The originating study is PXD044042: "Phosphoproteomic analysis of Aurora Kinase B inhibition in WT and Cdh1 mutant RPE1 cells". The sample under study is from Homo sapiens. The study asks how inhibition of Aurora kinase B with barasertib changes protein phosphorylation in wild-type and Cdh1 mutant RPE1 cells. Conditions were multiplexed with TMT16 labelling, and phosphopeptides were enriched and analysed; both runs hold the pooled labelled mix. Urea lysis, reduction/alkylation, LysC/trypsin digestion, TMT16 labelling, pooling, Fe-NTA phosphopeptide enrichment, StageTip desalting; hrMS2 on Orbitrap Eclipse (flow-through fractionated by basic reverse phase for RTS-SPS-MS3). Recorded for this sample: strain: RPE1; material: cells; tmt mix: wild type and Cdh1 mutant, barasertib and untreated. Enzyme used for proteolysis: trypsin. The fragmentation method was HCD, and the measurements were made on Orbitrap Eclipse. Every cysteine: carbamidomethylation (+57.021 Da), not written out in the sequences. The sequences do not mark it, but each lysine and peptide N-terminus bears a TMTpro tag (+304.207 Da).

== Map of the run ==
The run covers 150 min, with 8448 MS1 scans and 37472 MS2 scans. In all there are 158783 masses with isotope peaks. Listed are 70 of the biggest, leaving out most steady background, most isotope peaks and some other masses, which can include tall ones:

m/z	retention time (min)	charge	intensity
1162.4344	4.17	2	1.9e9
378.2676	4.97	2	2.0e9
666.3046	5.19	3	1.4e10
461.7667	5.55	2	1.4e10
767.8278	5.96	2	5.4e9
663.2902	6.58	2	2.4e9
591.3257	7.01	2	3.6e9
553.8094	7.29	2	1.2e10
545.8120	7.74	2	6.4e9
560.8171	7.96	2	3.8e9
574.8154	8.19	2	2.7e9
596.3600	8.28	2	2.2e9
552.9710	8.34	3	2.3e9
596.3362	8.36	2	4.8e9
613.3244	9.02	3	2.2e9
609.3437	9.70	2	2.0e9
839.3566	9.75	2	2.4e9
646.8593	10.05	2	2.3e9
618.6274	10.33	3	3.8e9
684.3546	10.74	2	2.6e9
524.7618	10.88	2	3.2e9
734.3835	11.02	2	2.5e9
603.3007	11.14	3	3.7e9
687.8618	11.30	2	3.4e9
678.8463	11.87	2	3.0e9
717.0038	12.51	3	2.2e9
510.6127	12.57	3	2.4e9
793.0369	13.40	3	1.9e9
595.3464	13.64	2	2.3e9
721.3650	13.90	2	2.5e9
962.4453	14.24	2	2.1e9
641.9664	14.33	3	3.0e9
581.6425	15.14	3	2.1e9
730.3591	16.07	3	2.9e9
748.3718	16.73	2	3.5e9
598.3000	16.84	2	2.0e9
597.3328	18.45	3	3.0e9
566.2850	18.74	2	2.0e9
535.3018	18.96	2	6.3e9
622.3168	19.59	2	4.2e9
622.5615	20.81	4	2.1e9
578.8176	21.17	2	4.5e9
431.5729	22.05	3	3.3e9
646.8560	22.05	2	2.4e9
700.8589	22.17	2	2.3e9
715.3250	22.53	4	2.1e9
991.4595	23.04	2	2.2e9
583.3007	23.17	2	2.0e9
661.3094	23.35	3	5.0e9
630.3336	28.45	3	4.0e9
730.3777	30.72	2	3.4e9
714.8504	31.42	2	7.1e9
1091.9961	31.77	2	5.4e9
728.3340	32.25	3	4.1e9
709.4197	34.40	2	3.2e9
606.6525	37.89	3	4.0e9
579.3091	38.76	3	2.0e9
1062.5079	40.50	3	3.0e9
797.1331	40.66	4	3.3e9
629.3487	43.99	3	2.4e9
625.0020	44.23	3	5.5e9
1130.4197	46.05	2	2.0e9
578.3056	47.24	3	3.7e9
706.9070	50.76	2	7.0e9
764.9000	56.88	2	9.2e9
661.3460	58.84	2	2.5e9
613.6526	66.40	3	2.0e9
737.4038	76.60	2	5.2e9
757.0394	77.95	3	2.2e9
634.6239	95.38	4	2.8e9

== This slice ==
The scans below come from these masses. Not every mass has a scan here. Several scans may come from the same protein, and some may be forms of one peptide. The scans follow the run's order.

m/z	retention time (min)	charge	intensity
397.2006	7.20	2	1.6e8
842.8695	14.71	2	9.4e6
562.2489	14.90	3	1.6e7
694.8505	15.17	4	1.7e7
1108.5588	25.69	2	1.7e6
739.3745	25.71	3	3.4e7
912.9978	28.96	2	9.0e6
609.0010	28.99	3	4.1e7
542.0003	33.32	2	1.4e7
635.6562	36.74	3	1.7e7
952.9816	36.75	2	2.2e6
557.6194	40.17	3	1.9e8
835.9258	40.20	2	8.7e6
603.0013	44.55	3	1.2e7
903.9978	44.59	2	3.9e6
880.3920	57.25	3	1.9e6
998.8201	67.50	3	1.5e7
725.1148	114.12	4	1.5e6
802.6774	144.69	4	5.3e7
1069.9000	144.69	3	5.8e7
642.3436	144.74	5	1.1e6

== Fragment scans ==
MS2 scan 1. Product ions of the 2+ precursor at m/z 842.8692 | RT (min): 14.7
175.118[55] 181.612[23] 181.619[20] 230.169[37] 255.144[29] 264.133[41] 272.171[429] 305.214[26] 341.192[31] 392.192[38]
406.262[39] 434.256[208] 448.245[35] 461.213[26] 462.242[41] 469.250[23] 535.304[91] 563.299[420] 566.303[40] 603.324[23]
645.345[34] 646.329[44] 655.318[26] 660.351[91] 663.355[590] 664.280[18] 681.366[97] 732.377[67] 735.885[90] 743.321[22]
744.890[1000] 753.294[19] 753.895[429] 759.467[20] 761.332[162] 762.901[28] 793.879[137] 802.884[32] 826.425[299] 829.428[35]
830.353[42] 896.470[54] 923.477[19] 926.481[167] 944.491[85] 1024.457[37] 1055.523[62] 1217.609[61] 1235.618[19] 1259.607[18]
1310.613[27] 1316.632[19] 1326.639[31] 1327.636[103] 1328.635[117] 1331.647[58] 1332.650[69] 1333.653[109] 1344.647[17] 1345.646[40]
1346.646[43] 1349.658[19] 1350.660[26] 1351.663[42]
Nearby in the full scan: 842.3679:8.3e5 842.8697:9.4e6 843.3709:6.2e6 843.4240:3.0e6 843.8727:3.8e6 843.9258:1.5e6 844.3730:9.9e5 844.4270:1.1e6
Annotated peaks: y1 (175.118), y2 (272.171), y5 (664.280), y6 (761.332), b1 (434.256), b2 (563.299), b3 (660.351), y2-NH3 (255.144), y3-H3PO4 (341.192), y4-H3PO4 (469.250), y5-H3PO4 (566.303), y6-H3PO4 (663.355), y6-H2O (743.321), y7-H3PO4 (830.353), y9-H3PO4 (1024.457), b5-H3PO4 (826.425), b6-H3PO4 (923.477), a1 (406.262), a2 (535.304), p-H3PO4 2+ (793.879), intact tag (305.214)
Candidates:
* EEPPS[Phospho]PPQS[Phospho]PR - 99%
Protein: Heat shock factor protein 1 (HSF1, Q00613)

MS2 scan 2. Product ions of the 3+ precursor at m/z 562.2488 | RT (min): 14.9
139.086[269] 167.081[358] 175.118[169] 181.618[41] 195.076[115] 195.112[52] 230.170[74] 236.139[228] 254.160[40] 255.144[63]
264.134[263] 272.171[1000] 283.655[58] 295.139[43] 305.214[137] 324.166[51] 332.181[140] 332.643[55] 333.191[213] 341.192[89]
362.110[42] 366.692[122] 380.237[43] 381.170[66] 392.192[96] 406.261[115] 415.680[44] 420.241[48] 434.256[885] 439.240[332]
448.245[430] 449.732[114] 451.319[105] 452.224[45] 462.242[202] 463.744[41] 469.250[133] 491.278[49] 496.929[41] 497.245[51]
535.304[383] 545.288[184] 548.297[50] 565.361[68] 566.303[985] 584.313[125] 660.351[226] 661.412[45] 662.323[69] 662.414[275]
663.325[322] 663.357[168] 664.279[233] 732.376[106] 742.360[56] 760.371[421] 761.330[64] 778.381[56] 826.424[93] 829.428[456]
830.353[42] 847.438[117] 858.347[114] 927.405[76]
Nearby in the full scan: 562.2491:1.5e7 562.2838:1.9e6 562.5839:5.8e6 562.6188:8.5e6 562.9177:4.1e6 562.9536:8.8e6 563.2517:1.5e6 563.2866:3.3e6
The same neutral mass as scan 1, at another charge and at about the same time. Recurring here: scan 1's b1, b3, y1, y2, y5 and y6.
Annotated peaks: y1 (175.118), y2 (272.171), y5 (664.279), y5 2+ (332.643), y6 (761.330), y6 2+ (381.170), b1 (434.256), b3 (660.351), y2-H2O (254.160), y2-NH3 (255.144), y3-H3PO4 (341.192), y4-H3PO4 (469.250), y5-H3PO4 (566.303), y5-H3PO4 2+ (283.655), y6-H3PO4 (663.357), y6-H3PO4 2+ (332.181), y7-H3PO4 (830.353), y7-H3PO4 2+ (415.680), y8-H3PO4 (927.405), b2-H2O (545.288), b5-H3PO4 (826.424), a1 (406.261), a2 (535.304), PP internal (195.112), PPS[Phospho] internal (362.110), intact tag (305.214)
Candidates:
* EEPPS[Phospho]PPQS[Phospho]PR - 99%
Protein: Heat shock factor protein 1 (HSF1, Q00613)

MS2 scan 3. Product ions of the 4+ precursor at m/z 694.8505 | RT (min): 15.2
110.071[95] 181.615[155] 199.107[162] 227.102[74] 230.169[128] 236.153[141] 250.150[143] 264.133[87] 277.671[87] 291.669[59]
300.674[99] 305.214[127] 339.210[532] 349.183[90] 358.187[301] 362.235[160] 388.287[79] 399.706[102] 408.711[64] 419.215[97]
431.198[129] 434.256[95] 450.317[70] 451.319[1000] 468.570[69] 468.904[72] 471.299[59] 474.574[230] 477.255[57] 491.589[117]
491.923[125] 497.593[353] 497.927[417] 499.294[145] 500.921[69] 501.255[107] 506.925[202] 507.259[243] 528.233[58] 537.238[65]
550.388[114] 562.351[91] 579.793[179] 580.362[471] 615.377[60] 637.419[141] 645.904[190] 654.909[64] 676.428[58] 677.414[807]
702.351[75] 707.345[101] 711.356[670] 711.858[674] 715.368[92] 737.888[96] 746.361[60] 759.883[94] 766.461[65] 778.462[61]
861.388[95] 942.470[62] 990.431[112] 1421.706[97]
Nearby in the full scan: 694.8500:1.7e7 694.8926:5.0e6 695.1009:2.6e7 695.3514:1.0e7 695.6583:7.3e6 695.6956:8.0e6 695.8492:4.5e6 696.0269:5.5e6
Annotated peaks: y1 (451.319), y2 (580.362), y3 (677.414), y3 2+ (339.210), y4 (778.462), b1 (362.235), b2 (499.294), b2 2+ (250.150), b3 2+ (300.674), b4 (715.368), b4 2+ (358.187), b5 2+ (408.711), b8 2+ (579.793), b9 3+ (419.215), y2-H2O (562.351), b3-H2O 2+ (291.669), b4-H2O 2+ (349.183), b5-H2O 2+ (399.706), b11-H3PO4 (1421.706), b11-H3PO4 2+ (711.356), b12-H3PO4 2+ (759.883), a2 (471.299), PT internal (199.107), PE internal (227.102), immonium H (110.071), intact tag (305.214), b11-H3PO4 2+ isotope (711.858)
Candidates:
* GHTDTEGRPPS[Phospho]PPPTSTPEK - 98%
Protein: Heat shock factor protein 1 (HSF1, Q00613)

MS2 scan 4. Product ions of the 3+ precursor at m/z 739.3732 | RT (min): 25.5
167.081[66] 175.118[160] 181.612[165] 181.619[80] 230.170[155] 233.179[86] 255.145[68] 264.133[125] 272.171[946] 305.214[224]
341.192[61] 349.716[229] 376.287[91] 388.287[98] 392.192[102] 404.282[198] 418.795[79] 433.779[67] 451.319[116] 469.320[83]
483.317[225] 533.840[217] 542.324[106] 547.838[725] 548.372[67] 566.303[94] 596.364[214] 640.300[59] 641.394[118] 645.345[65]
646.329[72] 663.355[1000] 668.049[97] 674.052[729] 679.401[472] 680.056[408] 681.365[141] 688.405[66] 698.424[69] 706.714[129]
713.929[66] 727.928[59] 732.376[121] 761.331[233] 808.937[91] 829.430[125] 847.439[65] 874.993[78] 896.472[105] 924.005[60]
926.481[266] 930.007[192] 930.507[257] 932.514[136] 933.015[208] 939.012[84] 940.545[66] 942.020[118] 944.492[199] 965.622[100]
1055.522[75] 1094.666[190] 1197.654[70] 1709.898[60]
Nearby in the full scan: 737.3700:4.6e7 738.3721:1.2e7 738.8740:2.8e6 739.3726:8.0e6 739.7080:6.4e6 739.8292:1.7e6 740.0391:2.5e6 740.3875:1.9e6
Compared with scan 2, this peptide measures about 531.37 Da heavier. The peaks in common include that scan's y1, y2 and y6. Moved by the same mass: scan 2's b1 to 965.622 (b3 here).
Annotated peaks: y1 (175.118), y2 (272.171), y6 (761.331), b1 (404.282), b2 2+ (418.795), b3 (965.622), b3 2+ (483.317), b4 (1094.666), b4 2+ (547.838), b5 2+ (596.364), y2-NH3 (255.145), y3-H3PO4 (341.192), y5-H3PO4 (566.303), y6-H3PO4 (663.355), b7-H3PO4 2+ (679.401), b8-H3PO4 2+ (727.928), a1 (376.287), p-H3PO4 3+ (706.714), intact tag (305.214)
Candidates:
* VKEEPPS[Phospho]PPQS[Phospho]PR - 99%
Protein: Heat shock factor protein 1 (HSF1, Q00613)

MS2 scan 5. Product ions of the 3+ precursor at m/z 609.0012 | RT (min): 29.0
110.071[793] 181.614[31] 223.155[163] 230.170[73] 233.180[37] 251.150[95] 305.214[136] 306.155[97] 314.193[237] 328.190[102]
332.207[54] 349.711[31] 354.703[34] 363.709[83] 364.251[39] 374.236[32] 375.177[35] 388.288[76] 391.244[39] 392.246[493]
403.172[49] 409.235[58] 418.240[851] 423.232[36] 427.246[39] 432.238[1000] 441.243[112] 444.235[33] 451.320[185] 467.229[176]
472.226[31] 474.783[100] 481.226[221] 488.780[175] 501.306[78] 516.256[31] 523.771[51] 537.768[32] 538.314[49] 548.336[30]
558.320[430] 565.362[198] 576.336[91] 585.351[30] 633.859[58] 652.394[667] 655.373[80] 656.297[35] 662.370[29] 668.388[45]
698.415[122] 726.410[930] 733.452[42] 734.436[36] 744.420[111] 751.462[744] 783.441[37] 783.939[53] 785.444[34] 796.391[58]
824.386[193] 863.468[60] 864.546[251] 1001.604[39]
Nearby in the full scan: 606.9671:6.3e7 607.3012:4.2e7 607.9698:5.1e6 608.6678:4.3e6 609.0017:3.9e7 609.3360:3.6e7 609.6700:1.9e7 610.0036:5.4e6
Annotated peaks: y1 (451.320), y2 (565.362), y3 (652.394), y4 (751.462), y5 (864.546), y6 (1001.604), y6 2+ (501.306), y8 2+ (585.351), b1 (392.246), b3 (656.297), b5 (824.386), b6 2+ (481.226), b7 2+ (537.768), y2-NH3 (548.336), y4-H2O (733.452), y4-NH3 (734.436), y10-H3PO4 2+ (668.388), b3-H3PO4 (558.320), b4-H3PO4 (655.373), b5-H3PO4 (726.410), b6-H3PO4 (863.468), b6-H3PO4 2+ (432.238), b6-H2O 2+ (472.226), b7-H3PO4 2+ (488.780), b8-H3PO4 2+ (538.314), a1 (364.251), a5 (796.391), p-H3PO4 3+ (576.336), HI-CO internal (223.155), HI internal (251.150), PAH internal (306.155), immonium H (110.071), intact tag (305.214)
Candidates:
* SPS[Phospho]PAHIVSNK - 99%
Protein: Transcription factor 7-like 2 (TCF7L2, Q9NQB0)

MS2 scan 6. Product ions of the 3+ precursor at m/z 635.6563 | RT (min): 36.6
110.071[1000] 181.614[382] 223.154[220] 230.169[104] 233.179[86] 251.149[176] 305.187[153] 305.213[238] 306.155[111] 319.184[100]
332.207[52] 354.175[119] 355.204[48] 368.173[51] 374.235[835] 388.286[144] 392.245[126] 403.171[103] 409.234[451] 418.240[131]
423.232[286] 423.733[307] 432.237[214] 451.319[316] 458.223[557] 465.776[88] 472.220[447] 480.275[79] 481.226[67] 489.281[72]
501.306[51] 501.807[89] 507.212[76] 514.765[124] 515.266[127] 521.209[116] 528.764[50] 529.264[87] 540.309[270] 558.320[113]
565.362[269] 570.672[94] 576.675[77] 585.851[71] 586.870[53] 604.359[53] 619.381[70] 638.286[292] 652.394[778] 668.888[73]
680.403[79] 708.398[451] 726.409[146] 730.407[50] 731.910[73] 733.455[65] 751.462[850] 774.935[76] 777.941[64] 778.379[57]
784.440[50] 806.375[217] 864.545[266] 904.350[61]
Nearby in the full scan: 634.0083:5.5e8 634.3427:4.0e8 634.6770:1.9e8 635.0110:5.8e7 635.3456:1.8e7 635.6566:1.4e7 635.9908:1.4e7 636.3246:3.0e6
Relative to scan 5, the neutral mass is about 79.97 Da heavier. Recurring here: scan 5's y1, y2, y3, y4, y5 and y6 2+. Shifted by that mass, divided by the ion's charge: scan 5's b5 to 904.350, b6 2+ to 521.209.
Annotated peaks: y1 (451.319), y2 (565.362), y3 (652.394), y4 (751.462), y5 (864.545), y6 2+ (501.306), b5 (904.350), b6 2+ (521.209), y4-H2O (733.455), b3-H3PO4 (638.286), b5-H3PO4 (806.375), b7-H3PO4 2+ (528.764), PAH internal (306.155), immonium H (110.071), intact tag (305.213)
Candidates:
* S[Phospho]PS[Phospho]PAHIVSNK - 99%
Protein: Transcription factor 7-like 2 (TCF7L2, Q9NQB0)

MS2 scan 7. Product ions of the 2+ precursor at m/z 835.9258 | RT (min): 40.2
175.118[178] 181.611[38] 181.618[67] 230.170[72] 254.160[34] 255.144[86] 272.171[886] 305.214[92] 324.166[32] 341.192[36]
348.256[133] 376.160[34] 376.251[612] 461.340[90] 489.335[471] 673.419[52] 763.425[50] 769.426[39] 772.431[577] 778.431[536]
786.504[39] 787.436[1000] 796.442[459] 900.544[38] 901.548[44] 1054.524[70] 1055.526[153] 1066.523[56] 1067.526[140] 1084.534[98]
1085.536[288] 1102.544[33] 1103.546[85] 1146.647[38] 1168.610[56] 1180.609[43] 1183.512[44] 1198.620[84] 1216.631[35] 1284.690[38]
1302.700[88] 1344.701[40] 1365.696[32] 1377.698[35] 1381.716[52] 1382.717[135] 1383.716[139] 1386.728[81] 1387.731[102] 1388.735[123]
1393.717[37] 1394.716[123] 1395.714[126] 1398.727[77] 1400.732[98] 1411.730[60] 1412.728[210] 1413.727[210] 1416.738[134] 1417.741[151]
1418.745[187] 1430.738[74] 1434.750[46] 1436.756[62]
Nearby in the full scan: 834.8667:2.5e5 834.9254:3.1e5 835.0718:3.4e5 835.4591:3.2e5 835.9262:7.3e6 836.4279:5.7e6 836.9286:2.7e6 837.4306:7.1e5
Annotated peaks: y1 (175.118), y2 (272.171), b1 (376.251), b2 (489.335), b4 (673.419), b5 (786.504), b6 (900.544), y2-H2O (254.160), y2-NH3 (255.144), y3-H3PO4 (341.192), y11-H3PO4 (1084.534), a1 (348.256), a2 (461.340), intact tag (305.214)
Candidates:
* ALPSLNTGSSS[Phospho]PR - 90%
Protein: TRAF-type zinc finger domain-containing protein 1 (TRAFD1, O14545)

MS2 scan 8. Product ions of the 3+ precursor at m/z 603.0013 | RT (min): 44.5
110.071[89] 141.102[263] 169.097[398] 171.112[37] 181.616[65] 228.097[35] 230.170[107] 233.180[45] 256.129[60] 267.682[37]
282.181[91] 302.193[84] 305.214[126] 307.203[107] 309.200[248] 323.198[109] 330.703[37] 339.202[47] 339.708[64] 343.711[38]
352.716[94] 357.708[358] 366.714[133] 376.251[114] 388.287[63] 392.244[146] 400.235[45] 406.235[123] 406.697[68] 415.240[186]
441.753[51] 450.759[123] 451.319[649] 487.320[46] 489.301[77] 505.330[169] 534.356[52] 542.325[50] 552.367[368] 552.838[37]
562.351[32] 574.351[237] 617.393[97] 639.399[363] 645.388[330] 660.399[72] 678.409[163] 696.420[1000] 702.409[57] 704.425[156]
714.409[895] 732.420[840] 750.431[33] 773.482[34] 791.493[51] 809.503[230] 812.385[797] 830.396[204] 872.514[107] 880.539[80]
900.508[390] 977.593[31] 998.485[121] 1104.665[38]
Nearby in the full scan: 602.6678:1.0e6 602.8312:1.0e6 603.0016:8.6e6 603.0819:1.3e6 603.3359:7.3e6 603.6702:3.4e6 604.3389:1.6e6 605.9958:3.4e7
Annotated peaks: y1 (451.319), y2 (552.367), y3 (639.399), y4 (696.420), y5 (809.503), y6 (880.539), y7 (977.593), y7 2+ (489.301), b1 (392.244), b2 (505.330), b5 (830.396), b7 (998.485), y2-H2O (534.356), y2-H2O 2+ (267.682), y4-H2O (678.409), y4-H2O 2+ (339.708), y5-H2O (791.493), b2-H2O (487.320), b3-H3PO4 (574.351), b4-H3PO4 (645.388), b5-H3PO4 (732.420), b5-H2O (812.385), b7-H3PO4 (900.508), PA-CO internal (141.102), PA internal (169.097), LG internal (171.112), ASP internal (256.129), PAL internal (282.181), PALG internal (339.202), intact tag (305.214)
Candidates:
* SLS[Phospho]ASPALGSTK - 99%
Protein: NAD kinase (NADK, O95544)

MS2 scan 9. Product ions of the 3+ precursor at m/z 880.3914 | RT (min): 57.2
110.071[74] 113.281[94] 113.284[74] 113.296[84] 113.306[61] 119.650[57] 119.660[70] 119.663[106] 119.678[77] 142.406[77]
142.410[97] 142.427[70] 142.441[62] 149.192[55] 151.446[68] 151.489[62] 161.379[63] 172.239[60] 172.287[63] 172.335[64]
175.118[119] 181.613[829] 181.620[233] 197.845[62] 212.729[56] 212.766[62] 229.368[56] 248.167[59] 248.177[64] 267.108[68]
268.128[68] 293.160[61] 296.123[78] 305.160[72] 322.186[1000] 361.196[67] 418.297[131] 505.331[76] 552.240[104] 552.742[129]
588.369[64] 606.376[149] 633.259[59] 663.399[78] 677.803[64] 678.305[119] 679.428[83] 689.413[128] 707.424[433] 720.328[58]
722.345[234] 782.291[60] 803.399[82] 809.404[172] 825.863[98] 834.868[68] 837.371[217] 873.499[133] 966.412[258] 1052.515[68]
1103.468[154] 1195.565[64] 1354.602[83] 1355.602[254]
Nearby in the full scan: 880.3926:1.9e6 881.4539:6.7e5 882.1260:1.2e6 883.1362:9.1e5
Annotated peaks: y1 (175.118), y2 (322.186), y6 (722.345), y7 (837.371), y8 (966.412), y9 (1103.468), y9 2+ (552.240), b1 (418.297), b2 (505.331), b3 (606.376), b4 (707.424), y2-NH3 (305.160), b3-H2O (588.369), b4-H2O (689.413), b6-H3PO4 (873.499), a4 (679.428), HE internal (267.108), immonium H (110.071), y9 2+ isotope (552.742)
Candidates:
* LSTTPS[Phospho]PTSS[Phospho]LHEDGVEDFR - 35%
* LSTTPS[Phospho]PTS[Phospho]SLHEDGVEDFR - 30%
* LSTTPS[Phospho]PT[Phospho]SSLHEDGVEDFR - 20%
* LSTTPSPTS[Phospho]S[Phospho]LHEDGVEDFR - 5%
Protein: TOX high mobility group box family member 4 (TOX4, O94842)

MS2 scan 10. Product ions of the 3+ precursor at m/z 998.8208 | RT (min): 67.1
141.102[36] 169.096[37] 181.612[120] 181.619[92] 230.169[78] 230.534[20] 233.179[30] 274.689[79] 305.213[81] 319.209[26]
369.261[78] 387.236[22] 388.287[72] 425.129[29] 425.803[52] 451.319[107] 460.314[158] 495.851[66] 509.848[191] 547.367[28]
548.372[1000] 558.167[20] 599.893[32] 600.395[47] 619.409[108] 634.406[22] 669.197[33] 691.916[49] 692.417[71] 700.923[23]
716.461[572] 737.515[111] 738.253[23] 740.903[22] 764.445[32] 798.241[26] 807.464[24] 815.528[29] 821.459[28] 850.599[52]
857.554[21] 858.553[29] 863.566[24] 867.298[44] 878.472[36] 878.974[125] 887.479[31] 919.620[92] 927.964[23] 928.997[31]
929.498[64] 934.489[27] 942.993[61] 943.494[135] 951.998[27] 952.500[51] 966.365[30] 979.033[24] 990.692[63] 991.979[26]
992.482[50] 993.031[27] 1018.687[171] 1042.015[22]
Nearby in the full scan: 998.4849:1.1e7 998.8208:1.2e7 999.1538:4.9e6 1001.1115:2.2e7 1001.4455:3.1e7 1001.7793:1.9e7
Annotated peaks: -
Candidates: no peptide assigned

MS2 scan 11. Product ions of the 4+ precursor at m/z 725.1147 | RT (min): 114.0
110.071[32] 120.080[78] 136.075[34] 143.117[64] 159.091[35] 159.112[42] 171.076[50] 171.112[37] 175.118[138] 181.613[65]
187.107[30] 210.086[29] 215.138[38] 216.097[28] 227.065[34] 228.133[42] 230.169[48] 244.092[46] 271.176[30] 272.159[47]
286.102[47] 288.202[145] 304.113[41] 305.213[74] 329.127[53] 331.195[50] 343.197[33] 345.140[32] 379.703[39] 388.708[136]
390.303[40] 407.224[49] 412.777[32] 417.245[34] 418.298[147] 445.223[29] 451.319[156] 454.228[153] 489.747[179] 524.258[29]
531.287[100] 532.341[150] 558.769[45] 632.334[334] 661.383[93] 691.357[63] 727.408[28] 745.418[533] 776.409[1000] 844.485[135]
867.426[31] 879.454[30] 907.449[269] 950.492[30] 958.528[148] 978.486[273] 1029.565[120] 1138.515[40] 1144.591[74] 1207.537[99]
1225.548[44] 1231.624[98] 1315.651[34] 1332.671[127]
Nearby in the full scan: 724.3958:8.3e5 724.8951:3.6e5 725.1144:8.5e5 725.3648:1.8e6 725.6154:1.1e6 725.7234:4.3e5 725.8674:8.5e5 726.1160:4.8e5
Annotated peaks: y1 (175.118), y2 (288.202), y3 (417.245), y4 (531.287), y5 (632.334), y6 (745.418), y7 (844.485), y8 (958.528), y9 (1029.565), y10 (1144.591), y11 (1231.624), y12 (1332.671), b1 (418.298), b2 (532.341), b3 (661.383), b4 (776.409), b5 (907.449), b6 (978.486), b7 (1138.515), b8 (1225.548), y2-NH3 (271.176), y6-H2O (727.408), y12-NH3 (1315.651), b8-H2O (1207.537), a1 (390.303), a5 (879.454), a6 (950.492), VA-CO internal (143.117), SV-CO internal (159.112), VA internal (171.112), SV internal (187.107), IT internal (215.138), TN internal (216.097), VAG internal (228.133), NE internal (244.092), GIT internal (272.159), TSD-H2O internal (286.102), TSD internal (304.113), AGIT internal (343.197), TNE internal (345.140), intact tag (305.213)
Candidates:
* LNEDMACSVAGITSDANVLTNELR - 99%
Protein: Proteasome subunit alpha type-4 (PSMA4, P25789)

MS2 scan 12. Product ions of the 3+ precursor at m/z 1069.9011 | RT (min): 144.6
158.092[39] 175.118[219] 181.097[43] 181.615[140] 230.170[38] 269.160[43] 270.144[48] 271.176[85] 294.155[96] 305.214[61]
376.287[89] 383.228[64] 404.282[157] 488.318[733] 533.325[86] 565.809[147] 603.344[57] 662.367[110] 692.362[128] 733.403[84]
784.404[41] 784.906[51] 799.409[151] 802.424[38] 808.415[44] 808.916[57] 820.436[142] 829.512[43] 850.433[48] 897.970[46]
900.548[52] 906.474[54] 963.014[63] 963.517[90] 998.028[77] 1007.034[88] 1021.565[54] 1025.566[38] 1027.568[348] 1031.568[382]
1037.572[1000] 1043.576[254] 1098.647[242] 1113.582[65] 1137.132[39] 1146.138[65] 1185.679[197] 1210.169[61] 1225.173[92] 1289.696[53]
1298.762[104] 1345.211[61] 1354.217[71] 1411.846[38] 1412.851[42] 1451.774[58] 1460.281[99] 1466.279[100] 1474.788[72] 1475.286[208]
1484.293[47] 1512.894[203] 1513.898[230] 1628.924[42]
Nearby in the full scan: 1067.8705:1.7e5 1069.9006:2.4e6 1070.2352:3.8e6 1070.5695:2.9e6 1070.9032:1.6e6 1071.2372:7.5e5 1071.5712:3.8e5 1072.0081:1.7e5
Annotated peaks: y1 (175.118), y4 (488.318), y5 (603.344), y7 (829.512), y8 (900.548), y10 (1098.647), y11 (1185.679), y12 (1298.762), y13 (1411.846), y14 (1512.894), b1 (404.282), b2 (533.325), b3 (662.367), b4 (733.403), b5 (820.436), b8 2+ (565.809), y1-NH3 (158.092), y2-NH3 (271.176), b5-H2O (802.424), b8-NH3 (1113.582), b11-H3PO4 2+ (692.362), b13-H3PO4 2+ (799.409), b15-H3PO4 2+ (906.474), b16-H3PO4 2+ (963.014), a1 (376.287), PTA internal (270.144), PTAL internal (383.228), intact tag (305.214), b16-H3PO4 2+ isotope (963.517), y13 isotope (1412.851), y14 isotope (1513.898)
Candidates:
* VEEASPGRPSS[Phospho]VDTLLSPTALIDSILR - 75%
* VEEASPGRPS[Phospho]SVDTLLSPTALIDSILR - 25%
Protein: Heat shock factor protein 1 (HSF1, Q00613)

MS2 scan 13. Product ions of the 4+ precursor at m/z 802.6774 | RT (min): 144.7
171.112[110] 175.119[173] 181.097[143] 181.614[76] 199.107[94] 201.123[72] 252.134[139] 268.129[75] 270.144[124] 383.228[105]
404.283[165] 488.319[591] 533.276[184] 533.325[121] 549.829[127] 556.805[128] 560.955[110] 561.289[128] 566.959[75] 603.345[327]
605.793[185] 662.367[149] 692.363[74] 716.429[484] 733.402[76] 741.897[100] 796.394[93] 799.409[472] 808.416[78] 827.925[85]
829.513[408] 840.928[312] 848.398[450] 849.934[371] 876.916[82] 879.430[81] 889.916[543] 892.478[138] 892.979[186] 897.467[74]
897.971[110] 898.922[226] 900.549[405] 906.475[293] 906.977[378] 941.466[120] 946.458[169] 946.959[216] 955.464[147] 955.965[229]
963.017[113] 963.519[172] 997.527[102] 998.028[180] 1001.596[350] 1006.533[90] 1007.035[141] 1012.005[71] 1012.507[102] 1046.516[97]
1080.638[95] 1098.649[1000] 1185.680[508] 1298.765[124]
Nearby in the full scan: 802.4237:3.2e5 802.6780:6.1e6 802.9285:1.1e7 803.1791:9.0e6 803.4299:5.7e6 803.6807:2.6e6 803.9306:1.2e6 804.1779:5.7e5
Annotated peaks: y1 (175.119), y4 (488.319), y5 (603.345), y6 (716.429), y7 (829.513), y8 (900.549), y9 (1001.596), y10 (1098.649), y10 2+ (549.829), y11 (1185.680), y12 (1298.765), b1 (404.283), b2 (533.325), b3 (662.367), b4 (733.402), b8 2+ (605.793), b13 2+ (848.398), b14 2+ (898.922), b15 2+ (955.464), b16 2+ (1012.005), y10-H2O (1080.638), b8-H3PO4 2+ (556.805), b11-H3PO4 2+ (692.363), b12-H3PO4 2+ (741.897), b13-H3PO4 2+ (799.409), b14-H3PO4 2+ (849.934), b14-H2O 2+ (889.916), b15-H3PO4 2+ (906.475), b15-H2O 2+ (946.458), b16-H3PO4 2+ (963.017), b17-H3PO4 2+ (1006.533), b17-H2O 2+ (1046.516), PT-CO internal (171.112), PT-H2O internal (181.097), PT internal (199.107), LS internal (201.123), PTA-H2O internal (252.134), PTA internal (270.144), PTAL internal (383.228), b15-H3PO4 2+ isotope (906.977), b15-H2O 2+ isotope (946.959), b15 2+ isotope (955.965), b16-H3PO4 2+ isotope (963.519), b17-H3PO4 2+ isotope (1007.035), b16 2+ isotope (1012.507)
Candidates:
* VEEAS[Phospho]PGRPSSVDTLLSPTALIDSILR - 99%
Protein: Heat shock factor protein 1 (HSF1, Q00613)

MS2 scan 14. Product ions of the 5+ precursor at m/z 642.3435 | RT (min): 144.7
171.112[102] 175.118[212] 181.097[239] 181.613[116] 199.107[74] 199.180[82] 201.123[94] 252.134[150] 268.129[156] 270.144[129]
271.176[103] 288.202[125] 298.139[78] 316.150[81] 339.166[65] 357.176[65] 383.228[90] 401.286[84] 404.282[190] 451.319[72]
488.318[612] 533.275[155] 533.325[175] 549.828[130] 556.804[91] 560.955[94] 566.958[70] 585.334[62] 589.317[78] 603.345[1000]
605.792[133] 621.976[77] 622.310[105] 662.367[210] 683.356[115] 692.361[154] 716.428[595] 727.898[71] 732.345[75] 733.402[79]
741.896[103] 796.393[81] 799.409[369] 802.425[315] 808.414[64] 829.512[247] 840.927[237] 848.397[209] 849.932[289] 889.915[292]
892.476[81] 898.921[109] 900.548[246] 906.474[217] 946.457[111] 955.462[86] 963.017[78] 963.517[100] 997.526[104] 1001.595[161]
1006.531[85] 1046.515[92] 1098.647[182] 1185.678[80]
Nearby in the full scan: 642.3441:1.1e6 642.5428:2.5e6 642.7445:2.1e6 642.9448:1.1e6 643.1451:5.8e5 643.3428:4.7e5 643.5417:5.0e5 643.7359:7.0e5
The same neutral mass as scan 13, in a different charge state and at about the same time. Shared peaks include that scan's y5, y6, y7, y8, y9, y10, y10 2+ and y11.
Annotated peaks: y1 (175.118), y2 (288.202), y3 (401.286), y4 (488.318), y5 (603.345), y6 (716.428), y7 (829.512), y8 (900.548), y9 (1001.595), y10 (1098.647), y10 2+ (549.828), y11 (1185.678), b1 (404.282), b2 (533.325), b3 (662.367), b4 (733.402), b8 2+ (605.792), b13 2+ (848.397), b14 2+ (898.921), b15 2+ (955.462), y2-NH3 (271.176), y5-H2O (585.334), b5-H3PO4 (802.425), b8-H3PO4 2+ (556.804), b11-H3PO4 2+ (692.361), b11-H2O 2+ (732.345), b12-H3PO4 2+ (741.896), b13-H3PO4 2+ (799.409), b14-H3PO4 2+ (849.932), b14-H2O 2+ (889.915), b15-H3PO4 2+ (906.474), b15-H2O 2+ (946.457), b16-H3PO4 2+ (963.017), b17-H3PO4 2+ (1006.531), b17-H2O 2+ (1046.515), PT-CO internal (171.112), PT-H2O internal (181.097), PT internal (199.107), LS internal (201.123), PTA-H2O internal (252.134), PTA internal (270.144), VDT-H2O internal (298.139), VDT internal (316.150), SPTA internal (357.176), PTAL internal (383.228), b16-H3PO4 2+ isotope (963.517)
Candidates:
* VEEAS[Phospho]PGRPSSVDTLLSPTALIDSILR - 99%
Protein: Heat shock factor protein 1 (HSF1, Q00613)

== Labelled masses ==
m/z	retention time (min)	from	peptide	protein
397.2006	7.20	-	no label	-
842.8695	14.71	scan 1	EEPPS[Phospho]PPQS[Phospho]PR	HSF1
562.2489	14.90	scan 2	EEPPS[Phospho]PPQS[Phospho]PR	HSF1
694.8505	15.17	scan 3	GHTDTEGRPPS[Phospho]PPPTSTPEK	HSF1
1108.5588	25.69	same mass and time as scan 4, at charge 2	VKEEPPS[Phospho]PPQS[Phospho]PR	HSF1
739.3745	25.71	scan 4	VKEEPPS[Phospho]PPQS[Phospho]PR	HSF1
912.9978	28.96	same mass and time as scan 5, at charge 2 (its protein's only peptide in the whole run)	SPS[Phospho]PAHIVSNK	TCF7L2 (rests on one peptide)
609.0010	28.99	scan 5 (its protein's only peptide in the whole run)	SPS[Phospho]PAHIVSNK	TCF7L2 (rests on one peptide)
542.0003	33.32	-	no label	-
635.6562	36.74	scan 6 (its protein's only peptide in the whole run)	S[Phospho]PS[Phospho]PAHIVSNK	TCF7L2 (rests on one peptide)
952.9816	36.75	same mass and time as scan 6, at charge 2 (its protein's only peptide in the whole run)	S[Phospho]PS[Phospho]PAHIVSNK	TCF7L2 (rests on one peptide)
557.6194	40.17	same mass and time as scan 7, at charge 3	ALPSLNTGSSS[Phospho]PR	TRAFD1
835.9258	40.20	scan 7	ALPSLNTGSSS[Phospho]PR	TRAFD1
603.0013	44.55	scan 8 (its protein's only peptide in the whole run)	SLS[Phospho]ASPALGSTK	NADK (rests on one peptide)
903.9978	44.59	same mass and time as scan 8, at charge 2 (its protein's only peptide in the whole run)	SLS[Phospho]ASPALGSTK	NADK (rests on one peptide)
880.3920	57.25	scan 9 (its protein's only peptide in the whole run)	LSTTPS[Phospho]PTSS[Phospho]LHEDGVEDFR (site uncertain)	TOX4 (rests on one peptide)
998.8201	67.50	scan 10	no label	-
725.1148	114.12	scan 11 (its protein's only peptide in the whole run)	LNEDMACSVAGITSDANVLTNELR	PSMA4 (rests on one peptide)
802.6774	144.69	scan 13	VEEAS[Phospho]PGRPSSVDTLLSPTALIDSILR	HSF1
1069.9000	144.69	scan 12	VEEASPGRPSS[Phospho]VDTLLSPTALIDSILR (site uncertain)	HSF1
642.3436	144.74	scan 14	VEEAS[Phospho]PGRPSSVDTLLSPTALIDSILR	HSF1

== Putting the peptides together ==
- Scans 1, 2, 3, 4, 12, 13 and 14: 4 peptides of Heat shock factor protein 1 (HSF1, Q00613). These scans cover residues 297-336 and 353-372 of its 529 residues.